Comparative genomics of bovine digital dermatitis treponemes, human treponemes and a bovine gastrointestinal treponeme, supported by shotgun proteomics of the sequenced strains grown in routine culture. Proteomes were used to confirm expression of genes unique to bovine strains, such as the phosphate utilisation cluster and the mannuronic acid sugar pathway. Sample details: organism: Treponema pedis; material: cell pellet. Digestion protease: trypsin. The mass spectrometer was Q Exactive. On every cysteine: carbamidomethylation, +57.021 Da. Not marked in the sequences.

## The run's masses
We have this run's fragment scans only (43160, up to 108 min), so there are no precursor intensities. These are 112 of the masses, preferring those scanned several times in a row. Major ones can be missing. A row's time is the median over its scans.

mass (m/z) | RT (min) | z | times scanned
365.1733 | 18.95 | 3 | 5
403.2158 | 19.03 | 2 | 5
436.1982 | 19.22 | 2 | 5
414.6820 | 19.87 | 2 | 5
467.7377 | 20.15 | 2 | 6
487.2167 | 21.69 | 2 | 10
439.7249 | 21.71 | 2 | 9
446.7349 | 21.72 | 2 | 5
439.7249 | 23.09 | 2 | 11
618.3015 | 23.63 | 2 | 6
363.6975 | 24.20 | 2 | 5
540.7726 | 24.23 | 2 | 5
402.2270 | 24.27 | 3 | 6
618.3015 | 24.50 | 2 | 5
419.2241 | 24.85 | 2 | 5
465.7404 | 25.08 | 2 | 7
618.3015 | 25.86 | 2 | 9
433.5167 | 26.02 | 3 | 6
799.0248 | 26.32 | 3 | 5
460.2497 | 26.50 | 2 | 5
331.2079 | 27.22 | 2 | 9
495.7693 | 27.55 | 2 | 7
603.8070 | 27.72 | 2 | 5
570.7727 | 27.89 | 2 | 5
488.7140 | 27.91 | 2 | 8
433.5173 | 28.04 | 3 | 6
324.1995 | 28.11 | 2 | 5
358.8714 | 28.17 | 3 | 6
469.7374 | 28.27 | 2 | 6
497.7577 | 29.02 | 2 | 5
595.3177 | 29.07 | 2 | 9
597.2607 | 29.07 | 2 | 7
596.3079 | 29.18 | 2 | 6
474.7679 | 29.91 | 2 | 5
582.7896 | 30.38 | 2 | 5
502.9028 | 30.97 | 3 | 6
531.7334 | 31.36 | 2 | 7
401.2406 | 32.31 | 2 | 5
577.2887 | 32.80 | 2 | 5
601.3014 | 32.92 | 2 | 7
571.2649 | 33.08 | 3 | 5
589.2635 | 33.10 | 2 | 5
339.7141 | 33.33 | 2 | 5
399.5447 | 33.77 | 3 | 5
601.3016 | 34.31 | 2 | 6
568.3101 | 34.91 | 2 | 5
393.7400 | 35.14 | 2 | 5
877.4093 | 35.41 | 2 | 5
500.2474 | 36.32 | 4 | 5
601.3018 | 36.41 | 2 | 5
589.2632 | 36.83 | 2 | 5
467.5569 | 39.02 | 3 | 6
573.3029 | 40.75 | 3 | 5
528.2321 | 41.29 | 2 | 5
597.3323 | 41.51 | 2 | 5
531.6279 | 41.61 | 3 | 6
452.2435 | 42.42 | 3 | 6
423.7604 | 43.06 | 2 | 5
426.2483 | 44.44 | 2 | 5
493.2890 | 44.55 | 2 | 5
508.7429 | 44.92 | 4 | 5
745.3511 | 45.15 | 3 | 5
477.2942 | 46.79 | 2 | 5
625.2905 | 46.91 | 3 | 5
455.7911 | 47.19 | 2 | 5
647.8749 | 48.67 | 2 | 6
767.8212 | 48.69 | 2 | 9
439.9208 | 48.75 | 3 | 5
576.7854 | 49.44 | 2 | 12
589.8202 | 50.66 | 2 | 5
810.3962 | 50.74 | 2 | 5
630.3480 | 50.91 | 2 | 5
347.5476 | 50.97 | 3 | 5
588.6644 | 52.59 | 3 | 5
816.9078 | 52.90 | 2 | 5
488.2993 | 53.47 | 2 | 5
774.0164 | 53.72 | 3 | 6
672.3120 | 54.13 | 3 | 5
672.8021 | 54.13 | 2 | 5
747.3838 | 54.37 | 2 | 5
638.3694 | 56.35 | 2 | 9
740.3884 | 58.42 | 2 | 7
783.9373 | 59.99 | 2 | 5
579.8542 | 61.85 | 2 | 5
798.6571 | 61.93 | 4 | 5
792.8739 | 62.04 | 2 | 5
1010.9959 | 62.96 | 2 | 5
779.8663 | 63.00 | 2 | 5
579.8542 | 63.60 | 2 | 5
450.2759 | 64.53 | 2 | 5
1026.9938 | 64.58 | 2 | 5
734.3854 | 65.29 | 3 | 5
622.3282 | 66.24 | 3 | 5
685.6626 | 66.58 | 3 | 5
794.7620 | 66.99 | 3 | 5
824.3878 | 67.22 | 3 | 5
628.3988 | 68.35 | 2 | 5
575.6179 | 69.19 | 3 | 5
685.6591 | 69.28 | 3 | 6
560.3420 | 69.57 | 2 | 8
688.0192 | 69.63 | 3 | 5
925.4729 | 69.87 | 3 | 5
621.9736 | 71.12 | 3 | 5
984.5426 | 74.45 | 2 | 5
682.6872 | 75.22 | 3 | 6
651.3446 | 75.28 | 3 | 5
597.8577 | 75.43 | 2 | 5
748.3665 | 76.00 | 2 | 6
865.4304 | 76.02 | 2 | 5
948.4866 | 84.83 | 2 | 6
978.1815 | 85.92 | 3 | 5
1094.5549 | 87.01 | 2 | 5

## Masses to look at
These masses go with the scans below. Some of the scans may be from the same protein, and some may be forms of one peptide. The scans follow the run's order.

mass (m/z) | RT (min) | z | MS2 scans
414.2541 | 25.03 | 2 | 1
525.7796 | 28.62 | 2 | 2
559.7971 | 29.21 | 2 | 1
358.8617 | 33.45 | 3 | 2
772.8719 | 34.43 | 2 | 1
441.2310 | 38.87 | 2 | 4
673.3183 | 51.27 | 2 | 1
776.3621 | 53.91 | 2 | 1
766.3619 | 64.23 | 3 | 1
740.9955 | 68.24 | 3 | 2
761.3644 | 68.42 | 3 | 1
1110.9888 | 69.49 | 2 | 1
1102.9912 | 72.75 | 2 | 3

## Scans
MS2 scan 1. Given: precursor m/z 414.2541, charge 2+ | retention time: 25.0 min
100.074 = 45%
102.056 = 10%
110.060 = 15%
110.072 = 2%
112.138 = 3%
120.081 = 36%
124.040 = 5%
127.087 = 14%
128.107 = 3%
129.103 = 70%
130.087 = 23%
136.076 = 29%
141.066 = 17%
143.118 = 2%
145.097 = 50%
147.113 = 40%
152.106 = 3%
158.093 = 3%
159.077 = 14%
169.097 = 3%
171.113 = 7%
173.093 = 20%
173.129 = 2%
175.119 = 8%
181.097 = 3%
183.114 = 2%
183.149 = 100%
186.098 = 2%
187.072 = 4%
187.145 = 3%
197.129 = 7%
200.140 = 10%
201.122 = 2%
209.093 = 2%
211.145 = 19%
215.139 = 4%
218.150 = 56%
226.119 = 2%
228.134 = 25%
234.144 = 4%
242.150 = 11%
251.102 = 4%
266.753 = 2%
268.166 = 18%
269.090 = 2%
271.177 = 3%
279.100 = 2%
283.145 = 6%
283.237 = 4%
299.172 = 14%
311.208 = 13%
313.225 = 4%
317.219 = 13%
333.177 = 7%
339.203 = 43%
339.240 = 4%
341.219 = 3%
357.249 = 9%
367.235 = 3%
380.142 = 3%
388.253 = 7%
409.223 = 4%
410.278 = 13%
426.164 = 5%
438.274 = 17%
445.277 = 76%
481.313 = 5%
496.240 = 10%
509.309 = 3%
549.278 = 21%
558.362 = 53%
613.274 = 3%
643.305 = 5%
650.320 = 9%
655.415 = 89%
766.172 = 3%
Call: ATPIGAVAK
Reliability: 0.99
Annotated peaks: 129.103: y1-18; 130.087: y1-17; 145.097: a2; 147.113: y1; 173.093: b2; 200.140: y2-18; 201.122: y2-17; 218.150: y2; 228.134: int. GAV; 242.150: a3; 268.166: int. PIG; 299.172: int. GAVA; 317.219: y3; 339.203: int. PIGA; 341.219: int. IGAV; 388.253: y4; 438.274: int. PIGAV; 445.277: y5; 509.309: int. PIGAVA; 558.362: y6; 655.415: y7

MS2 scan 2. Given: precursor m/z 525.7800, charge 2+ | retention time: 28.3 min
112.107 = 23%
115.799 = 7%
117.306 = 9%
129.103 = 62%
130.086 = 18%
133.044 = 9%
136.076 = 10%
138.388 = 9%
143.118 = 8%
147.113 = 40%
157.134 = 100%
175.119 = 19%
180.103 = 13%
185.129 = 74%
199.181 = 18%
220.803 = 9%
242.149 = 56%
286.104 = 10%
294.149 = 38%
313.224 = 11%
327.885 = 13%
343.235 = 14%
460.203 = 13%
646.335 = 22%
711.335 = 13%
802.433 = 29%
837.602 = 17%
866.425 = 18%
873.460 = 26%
Call: IAGVSSEIM(ox)K
Reliability: 0.90
Annotated peaks: 129.103: y1-18; 130.086: y1-17; 147.113: y1; 157.134: a2; 185.129: b2; 242.149: b3; 294.149: y2; 343.235: y3-64; 802.433: y8-64; 866.425: y8

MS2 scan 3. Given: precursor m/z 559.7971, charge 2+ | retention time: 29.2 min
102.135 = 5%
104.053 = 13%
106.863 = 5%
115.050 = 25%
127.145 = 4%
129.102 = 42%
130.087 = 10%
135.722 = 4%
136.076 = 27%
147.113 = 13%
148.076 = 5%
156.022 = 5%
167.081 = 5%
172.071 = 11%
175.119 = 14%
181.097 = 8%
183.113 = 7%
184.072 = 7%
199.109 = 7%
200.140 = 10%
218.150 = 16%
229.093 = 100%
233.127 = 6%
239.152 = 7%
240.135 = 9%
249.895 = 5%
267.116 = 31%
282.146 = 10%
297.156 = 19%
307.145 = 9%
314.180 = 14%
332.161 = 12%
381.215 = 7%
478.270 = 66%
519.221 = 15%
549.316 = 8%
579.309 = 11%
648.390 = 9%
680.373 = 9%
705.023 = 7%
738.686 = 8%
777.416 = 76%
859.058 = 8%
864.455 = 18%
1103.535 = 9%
Call: GGNLPTTPYAK
Reliability: 0.99
Annotated peaks: 115.050: b2; 129.102: y1-18; 130.087: y1-17; 136.076: Imm-Y; 147.113: y1; 172.071: int. GN; 181.097: int. PT-18; 199.109: int. PT; 200.140: y2-18; 218.150: y2; 229.093: b3; 332.161: int. PYA; 381.215: y3; 478.270: y4; 579.309: y5; 680.373: y6; 777.416: y7

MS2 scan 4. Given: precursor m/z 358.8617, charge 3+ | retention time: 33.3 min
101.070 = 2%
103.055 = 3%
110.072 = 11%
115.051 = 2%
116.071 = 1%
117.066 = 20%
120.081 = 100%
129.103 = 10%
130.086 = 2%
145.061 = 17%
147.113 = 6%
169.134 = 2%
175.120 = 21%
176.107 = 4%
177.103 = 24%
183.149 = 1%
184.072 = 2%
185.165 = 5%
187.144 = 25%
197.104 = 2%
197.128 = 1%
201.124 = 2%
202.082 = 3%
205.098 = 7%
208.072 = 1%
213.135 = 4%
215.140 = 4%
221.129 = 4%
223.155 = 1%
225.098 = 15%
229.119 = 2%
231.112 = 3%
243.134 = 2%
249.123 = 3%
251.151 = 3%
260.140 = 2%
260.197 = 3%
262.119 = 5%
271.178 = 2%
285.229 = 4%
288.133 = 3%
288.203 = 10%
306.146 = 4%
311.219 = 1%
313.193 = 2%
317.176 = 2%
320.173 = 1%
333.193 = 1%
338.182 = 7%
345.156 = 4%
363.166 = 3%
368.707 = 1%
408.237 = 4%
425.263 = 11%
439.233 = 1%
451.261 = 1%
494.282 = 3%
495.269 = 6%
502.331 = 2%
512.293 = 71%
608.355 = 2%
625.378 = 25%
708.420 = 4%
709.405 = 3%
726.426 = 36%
Call: SGGFTISHLR
Reliability: 0.99
Annotated peaks: 110.072: Imm-H; 115.051: int. GG; 117.066: a2; 120.081: Imm-F; 145.061: b2; 175.120: y1; 177.103: int. GF-28; 184.072: b3-18; 187.144: int. TI-28; 197.104: int. SH-28; 197.128: int. TI-18; 201.124: int. IS; 202.082: b3; 205.098: int. GF; 213.135: y3^2+; 215.140: int. TI; 221.129: int. FT-28; 223.155: int. HL-28; 225.098: int. SH; 231.112: int. FT-18; 249.123: int. FT; 251.151: int. HL; 262.119: int. GGF; 271.178: y2-17; 288.133: int. GFT-18; 288.203: y2; 306.146: int. GFT; 313.193: y5^2+; 320.173: int. ISH-18; 338.182: int. ISH; 363.166: int. GGFT; 408.237: y3-17; 425.263: y3; 439.233: int. TISH; 494.282: y4-18; 495.269: y4-17; 512.293: y4; 608.355: y5-17; 625.378: y5; 708.420: y6-18; 709.405: y6-17; 726.426: y6

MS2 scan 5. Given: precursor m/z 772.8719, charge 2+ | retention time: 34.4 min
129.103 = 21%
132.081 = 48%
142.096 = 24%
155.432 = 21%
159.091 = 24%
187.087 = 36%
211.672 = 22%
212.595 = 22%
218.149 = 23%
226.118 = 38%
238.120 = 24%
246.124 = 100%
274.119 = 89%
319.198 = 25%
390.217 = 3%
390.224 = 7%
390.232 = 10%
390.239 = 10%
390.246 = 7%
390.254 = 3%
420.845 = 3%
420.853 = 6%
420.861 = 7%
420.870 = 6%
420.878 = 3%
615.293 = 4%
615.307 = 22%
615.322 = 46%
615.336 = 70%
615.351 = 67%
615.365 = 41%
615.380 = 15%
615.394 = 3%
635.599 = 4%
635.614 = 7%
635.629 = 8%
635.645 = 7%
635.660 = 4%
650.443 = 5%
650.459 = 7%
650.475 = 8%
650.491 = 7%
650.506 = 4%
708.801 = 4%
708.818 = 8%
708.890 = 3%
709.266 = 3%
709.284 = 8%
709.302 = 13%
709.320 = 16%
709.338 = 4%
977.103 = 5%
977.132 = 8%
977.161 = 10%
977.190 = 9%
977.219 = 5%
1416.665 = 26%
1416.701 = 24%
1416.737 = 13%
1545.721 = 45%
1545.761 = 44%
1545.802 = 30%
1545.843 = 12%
Call: SWDGQENIPQATAK
Reliability: 0.90
Annotated peaks: 129.103: y1-18; 159.091: Imm-W; 218.149: y2; 246.124: a2; 274.119: b2; 319.198: y3; 390.232: y4; 615.351: y6

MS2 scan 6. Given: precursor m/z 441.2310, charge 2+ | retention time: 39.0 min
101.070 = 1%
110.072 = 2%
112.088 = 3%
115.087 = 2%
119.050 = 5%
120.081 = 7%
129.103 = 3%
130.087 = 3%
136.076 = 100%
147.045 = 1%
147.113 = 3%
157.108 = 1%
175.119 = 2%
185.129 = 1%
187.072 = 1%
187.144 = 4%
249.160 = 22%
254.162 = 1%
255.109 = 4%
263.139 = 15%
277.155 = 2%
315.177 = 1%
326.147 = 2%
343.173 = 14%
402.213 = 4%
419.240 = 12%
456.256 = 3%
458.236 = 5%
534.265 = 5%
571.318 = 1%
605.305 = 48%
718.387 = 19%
Call: YLADRPF
Reliability: 0.99
Annotated peaks: 112.088: Imm-R-17; 120.081: Imm-F; 136.076: Imm-Y; 185.129: int. LA; 187.072: int. AD; 249.160: a2; 254.162: int. RP; 263.139: y2; 277.155: b2; 343.173: int. ADR; 402.213: y3-17; 419.240: y3; 456.256: int. LADR; 534.265: y4; 605.305: y5; 718.387: y6

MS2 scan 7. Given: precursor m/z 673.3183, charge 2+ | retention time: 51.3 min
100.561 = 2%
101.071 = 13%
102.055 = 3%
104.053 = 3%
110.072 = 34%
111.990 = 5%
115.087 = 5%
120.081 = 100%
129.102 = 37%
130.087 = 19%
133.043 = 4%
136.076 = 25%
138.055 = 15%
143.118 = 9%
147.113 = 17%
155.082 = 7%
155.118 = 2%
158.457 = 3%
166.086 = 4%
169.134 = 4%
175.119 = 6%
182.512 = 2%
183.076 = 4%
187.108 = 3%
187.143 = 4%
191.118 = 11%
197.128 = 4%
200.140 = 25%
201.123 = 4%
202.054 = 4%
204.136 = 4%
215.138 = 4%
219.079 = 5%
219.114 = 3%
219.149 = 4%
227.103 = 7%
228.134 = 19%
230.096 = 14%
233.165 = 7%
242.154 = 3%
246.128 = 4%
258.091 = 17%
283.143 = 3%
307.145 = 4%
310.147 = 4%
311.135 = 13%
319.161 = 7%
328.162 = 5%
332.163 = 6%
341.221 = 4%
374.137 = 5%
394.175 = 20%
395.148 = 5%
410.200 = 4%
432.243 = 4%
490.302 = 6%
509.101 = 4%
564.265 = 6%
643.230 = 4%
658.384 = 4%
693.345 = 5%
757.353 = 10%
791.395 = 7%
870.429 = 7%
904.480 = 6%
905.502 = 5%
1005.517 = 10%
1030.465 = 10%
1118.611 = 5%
Call: AFPCLSYLSCK
Reliability: 0.99
Annotated peaks: 120.081: Imm-F; 129.102: y1-18; 130.087: y1-17; 133.043: Imm-C(cam); 136.076: Imm-Y; 147.113: y1; 191.118: a2; 219.114: b2; 307.145: y2; 394.175: y3; 564.265: y9^2+; 757.353: y6; 870.429: y7; 1030.465: y8
Apparently also in the isolation window: QAQILVGGFIDGK, 2+, precursor 673.38. Ions: 204.136: y2; 319.161: y3; 328.162: b3; 432.243: y4; 905.502: y9

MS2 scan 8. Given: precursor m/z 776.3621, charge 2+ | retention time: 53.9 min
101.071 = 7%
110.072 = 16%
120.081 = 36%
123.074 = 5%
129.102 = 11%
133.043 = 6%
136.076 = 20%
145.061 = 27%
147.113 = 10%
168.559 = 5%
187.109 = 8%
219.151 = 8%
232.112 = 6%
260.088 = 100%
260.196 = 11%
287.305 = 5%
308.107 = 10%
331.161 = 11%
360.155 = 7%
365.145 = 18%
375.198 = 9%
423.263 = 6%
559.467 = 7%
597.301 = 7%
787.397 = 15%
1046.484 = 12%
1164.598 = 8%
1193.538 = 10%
Call: SGDVFCVYNSYLK
Reliability: 0.99
Annotated peaks: 120.081: Imm-F; 129.102: y1-18; 133.043: Imm-C(cam); 136.076: Imm-Y; 145.061: b2; 147.113: y1; 260.088: b3; 260.196: y2; 308.107: int. FC; 365.145: int. YNS; 423.263: y3; 787.397: y6; 1046.484: y8

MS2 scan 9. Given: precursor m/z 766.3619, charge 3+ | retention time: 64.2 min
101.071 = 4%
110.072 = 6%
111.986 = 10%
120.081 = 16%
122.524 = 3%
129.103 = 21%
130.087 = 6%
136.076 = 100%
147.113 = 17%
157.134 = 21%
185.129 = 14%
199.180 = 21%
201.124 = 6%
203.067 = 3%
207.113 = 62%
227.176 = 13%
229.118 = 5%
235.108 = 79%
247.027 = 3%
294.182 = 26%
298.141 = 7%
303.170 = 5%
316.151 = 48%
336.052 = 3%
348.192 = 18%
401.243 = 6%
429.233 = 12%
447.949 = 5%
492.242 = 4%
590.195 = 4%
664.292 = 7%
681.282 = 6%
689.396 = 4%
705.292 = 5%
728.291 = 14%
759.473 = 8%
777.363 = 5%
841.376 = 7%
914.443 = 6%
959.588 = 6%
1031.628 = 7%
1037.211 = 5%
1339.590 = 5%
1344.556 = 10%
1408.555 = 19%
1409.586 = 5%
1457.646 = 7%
Call: YAILSDILGEEDHLGDM(ox)DFK
Reliability: 0.90
Annotated peaks: 110.072: Imm-H; 120.081: Imm-F; 129.103: y1-18; 130.087: y1-17; 136.076: Imm-Y; 147.113: y1; 157.134: int. AI-28; 185.129: int. AI; 199.180: int. IL-28; 201.124: int. LS; 203.067: int. SD; 207.113: a2; 227.176: int. IL; 229.118: int. DI; 235.108: b2; 294.182: y2; 298.141: int. LSD-18; 316.151: int. LSD; 348.192: b3; 429.233: int. ILSD; 492.242: y4-64; 664.292: y6-64; 728.291: y6; 841.376: y7; 914.443: y8-64; 1457.646: y13-64

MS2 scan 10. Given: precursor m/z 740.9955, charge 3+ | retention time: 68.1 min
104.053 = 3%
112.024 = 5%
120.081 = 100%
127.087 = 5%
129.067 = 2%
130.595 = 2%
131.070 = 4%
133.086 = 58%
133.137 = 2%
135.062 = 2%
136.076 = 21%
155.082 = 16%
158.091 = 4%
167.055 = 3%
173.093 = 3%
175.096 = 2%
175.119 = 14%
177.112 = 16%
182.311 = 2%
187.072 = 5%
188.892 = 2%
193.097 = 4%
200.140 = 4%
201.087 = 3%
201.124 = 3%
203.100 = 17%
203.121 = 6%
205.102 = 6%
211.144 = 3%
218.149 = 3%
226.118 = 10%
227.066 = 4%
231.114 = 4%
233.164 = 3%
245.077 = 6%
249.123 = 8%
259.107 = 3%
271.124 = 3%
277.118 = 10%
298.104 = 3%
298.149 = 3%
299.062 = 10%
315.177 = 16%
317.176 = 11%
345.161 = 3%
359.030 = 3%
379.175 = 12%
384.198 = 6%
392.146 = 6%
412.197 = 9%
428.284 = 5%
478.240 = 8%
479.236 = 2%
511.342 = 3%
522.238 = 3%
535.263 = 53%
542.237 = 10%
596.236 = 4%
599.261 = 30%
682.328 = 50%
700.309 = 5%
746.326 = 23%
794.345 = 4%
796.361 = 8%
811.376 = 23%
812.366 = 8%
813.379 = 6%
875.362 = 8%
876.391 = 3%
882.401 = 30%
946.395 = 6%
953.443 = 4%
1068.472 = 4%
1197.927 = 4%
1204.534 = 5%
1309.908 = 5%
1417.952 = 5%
Call: GPAWSNSLFEDAAEFGYGM(ox)R
Reliability: 0.99
Annotated peaks: 104.053: Imm-M; 120.081: Imm-F; 127.087: a2; 136.076: Imm-Y; 155.082: b2; 158.091: y1-17; 175.119: y1; 226.118: b3; 315.177: y3-64; 379.175: y3; 392.146: int. FED; 412.197: b4; 478.240: y4-64; 535.263: y5-64; 542.237: y4; 596.236: b6-17; 599.261: y5; 682.328: y6-64; 700.309: b7; 746.326: y6; 796.361: b8-17; 811.376: y7-64; 813.379: b8; 875.362: y7; 946.395: y8; 953.443: y9-64; 1068.472: y10-64; 1204.534: b11

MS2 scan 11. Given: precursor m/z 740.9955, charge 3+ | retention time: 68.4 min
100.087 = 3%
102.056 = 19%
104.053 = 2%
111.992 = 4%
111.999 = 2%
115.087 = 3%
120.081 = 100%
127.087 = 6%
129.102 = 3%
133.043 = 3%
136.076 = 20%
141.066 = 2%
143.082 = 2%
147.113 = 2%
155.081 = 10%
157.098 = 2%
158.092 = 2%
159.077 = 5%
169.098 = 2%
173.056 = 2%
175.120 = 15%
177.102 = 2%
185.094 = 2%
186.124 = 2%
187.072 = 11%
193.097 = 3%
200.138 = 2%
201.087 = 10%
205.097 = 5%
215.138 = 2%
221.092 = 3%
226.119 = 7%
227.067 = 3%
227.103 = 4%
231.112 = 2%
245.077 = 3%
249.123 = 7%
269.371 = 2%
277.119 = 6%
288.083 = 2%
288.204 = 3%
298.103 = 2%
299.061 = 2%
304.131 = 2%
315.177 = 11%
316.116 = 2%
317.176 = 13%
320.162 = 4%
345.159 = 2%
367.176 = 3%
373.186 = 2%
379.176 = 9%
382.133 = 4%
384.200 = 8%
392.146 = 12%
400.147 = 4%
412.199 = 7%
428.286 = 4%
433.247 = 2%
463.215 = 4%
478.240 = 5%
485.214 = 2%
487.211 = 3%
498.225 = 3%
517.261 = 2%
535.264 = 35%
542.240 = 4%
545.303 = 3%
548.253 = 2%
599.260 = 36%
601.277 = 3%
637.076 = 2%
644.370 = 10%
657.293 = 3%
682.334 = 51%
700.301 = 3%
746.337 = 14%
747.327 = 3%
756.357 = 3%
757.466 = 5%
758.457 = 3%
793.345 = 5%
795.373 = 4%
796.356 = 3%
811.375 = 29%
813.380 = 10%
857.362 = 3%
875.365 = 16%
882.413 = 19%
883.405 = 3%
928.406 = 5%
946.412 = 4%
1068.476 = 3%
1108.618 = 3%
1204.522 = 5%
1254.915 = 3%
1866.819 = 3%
Same precursor as scan 10 and at about the same time. Shared peaks include that scan's b11, y1, y3, y4, y5, y6, y7 and y8.
Call: GPAWSNSLFEDAAEFGYGM(ox)R
Reliability: 0.99
Annotated peaks: 102.056: Imm-E; 104.053: Imm-M; 115.087: int. AA-28; 120.081: Imm-F; 127.087: a2; 136.076: Imm-Y; 143.082: int. AA; 155.081: b2; 158.092: y1-17; 159.077: int. DA-28; 169.098: int. PA; 175.120: y1; 177.102: int. FG-28; 187.072: int. DA; 193.097: int. GY-28; 201.087: int. AE; 205.097: int. FG; 221.092: int. GY; 226.119: b3; 227.067: int. ED-18; 245.077: int. ED; 249.123: int. FE-28; 277.119: int. FE; 298.103: int. EDA-18; 315.177: y3-64; 316.116: int. EDA; 345.159: int. AWS; 379.176: y3; 392.146: int. FED; 412.199: b4; 478.240: y4-64; 535.264: y5-64; 542.240: y4; 599.260: y5; 682.334: y6-64; 700.301: b7; 746.337: y6; 795.373: b8-18; 796.356: b8-17; 811.375: y7-64; 813.380: b8; 857.362: y7-18; 875.365: y7; 882.413: y8-64; 928.406: y8-18; 946.412: y8; 1068.476: y10-64; 1204.522: b11

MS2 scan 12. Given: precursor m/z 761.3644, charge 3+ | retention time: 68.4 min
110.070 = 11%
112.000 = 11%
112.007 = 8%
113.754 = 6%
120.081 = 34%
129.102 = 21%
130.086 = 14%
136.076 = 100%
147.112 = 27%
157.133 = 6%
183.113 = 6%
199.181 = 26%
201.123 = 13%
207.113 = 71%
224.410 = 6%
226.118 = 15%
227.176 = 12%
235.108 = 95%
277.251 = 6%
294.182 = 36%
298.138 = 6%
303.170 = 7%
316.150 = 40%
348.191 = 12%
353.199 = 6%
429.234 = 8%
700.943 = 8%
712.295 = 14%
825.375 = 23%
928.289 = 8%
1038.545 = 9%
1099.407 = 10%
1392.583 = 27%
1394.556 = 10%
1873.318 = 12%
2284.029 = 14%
Call: not identified

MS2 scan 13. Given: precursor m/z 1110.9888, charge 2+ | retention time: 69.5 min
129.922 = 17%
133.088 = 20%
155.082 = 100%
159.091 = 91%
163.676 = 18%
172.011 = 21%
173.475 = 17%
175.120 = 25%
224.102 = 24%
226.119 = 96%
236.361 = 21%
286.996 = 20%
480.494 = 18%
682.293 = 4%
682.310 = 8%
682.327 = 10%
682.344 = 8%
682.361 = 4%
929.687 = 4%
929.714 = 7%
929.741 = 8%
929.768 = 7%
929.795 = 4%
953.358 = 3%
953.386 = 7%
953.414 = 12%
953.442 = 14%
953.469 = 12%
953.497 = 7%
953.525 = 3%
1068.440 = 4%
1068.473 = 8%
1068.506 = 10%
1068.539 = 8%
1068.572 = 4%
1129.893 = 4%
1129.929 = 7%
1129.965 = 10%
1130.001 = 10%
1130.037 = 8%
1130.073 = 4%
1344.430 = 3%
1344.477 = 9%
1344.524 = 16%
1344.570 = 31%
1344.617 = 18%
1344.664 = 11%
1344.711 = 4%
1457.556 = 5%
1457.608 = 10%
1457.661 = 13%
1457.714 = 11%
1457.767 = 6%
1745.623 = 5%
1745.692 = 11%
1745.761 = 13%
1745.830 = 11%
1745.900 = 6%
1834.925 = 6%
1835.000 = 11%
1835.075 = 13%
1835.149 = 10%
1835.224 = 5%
Same neutral mass as scan 10, in a different charge state. Recurring here: that scan's b2, b3 and y1.
Call: GPAWSNSLFEDAAEFGYGM(ox)R
Reliability: 0.60
Annotated peaks: 155.082: b2; 159.091: Imm-W; 175.120: y1; 226.119: b3; 682.293: b7-18; 682.327: y6-64; 953.442: y9-64; 1068.473: y10-64; 1457.608: b14-18; 1457.661: y13-64

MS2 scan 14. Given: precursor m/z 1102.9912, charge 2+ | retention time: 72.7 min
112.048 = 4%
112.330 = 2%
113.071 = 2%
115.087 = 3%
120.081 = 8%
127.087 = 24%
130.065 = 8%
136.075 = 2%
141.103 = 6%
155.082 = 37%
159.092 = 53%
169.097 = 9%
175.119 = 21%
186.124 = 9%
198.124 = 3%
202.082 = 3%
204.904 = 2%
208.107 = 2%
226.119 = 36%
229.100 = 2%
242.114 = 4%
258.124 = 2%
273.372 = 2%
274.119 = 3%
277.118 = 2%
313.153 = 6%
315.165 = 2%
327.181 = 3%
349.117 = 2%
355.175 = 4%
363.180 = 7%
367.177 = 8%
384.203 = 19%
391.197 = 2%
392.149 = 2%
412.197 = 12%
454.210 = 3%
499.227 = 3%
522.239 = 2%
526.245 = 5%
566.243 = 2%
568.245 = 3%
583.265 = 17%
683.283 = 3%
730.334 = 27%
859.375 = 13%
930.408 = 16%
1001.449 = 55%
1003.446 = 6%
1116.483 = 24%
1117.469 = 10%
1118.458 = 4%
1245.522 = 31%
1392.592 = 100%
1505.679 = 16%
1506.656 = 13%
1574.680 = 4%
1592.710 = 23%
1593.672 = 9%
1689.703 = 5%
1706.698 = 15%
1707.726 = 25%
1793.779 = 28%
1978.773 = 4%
Against scan 10, this peptide measures about 16.00 Da lighter. Recurring here: scan 10's b2, b3, b4 and y1. Shifted by that mass: scan 10's y3 to 363.180, y4 to 526.245, y5 to 583.265, y6 to 730.334, y7 to 859.375.
Call: GPAWSNSLFEDAAEFGYGMR
Reliability: 0.99
Annotated peaks: 120.081: Imm-F; 127.087: a2; 136.075: Imm-Y; 141.103: int. PA-28; 155.082: b2; 159.092: Imm-W; 169.097: int. PA; 175.119: y1; 198.124: a3; 202.082: int. SN; 208.107: b3-18; 226.119: b3; 258.124: int. AW; 274.119: int. WS; 277.118: int. FE; 315.165: int. NSL; 355.175: int. PAW; 363.180: y3; 384.203: a4; 392.149: int. FED; 412.197: b4; 499.227: b5; 526.245: y4; 566.243: y5-17; 583.265: y5; 683.283: b7-17; 730.334: y6; 859.375: y7; 930.408: y8; 1001.449: y9; 1116.483: y10; 1245.522: y11; 1392.592: y12; 1505.679: y13; 1574.680: y14-18; 1592.710: y14; 1689.703: y15-17; 1793.779: y16

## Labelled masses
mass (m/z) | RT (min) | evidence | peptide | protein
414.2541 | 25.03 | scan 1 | ATPIGAVAK | nifJ
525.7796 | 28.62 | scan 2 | IAGVSSEIM(ox)K | pnp
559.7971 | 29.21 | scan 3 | GGNLPTTPYAK | nifJ
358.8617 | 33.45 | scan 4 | SGGFTISHLR | nifJ
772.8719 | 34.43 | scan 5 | SWDGQENIPQATAK | Gliding motility protein (S5ZQD6)
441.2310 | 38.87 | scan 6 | YLADRPF | nifJ
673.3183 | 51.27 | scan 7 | AFPCLSYLSCK | Gliding motility protein (S5ZQD6)
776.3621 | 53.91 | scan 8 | SGDVFCVYNSYLK | Gliding motility protein (S5ZQD6)
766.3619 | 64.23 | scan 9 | YAILSDILGEEDHLGDM(ox)DFK | pnp
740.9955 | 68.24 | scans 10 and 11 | GPAWSNSLFEDAAEFGYGM(ox)R | nifJ
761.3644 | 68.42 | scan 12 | unassigned | -
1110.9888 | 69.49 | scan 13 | GPAWSNSLFEDAAEFGYGM(ox)R (uncertain) | nifJ, if the peptide is right
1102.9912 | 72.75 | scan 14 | GPAWSNSLFEDAAEFGYGMR | nifJ

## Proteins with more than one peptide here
- Scans 1, 3, 4, 6, 10, 11 and 14: 5 peptides of Pyruvate:ferredoxin (Flavodoxin) oxidoreductase (nifJ, A0AAE6IT83, Treponema phagedenis). These scans cover residues 467-476, 859-869, 875-894, 1019-1027 and 1178-1184 of its 1184 residues. Scan 13 may belong here too.
- Scans 2 and 9: 2 peptides of Polyribonucleotide nucleotidyltransferase (pnp, A0A0B7H0R7, Treponema phagedenis). These scans cover residues 473-492 and 509-518 of its 700 residues.
- Scans 5, 7 and 8: 3 peptides of Gliding motility protein (TPE_2398, S5ZQD6, Treponema pedis). These scans cover residues 5-17, 167-177 and 394-407 of its 496 residues.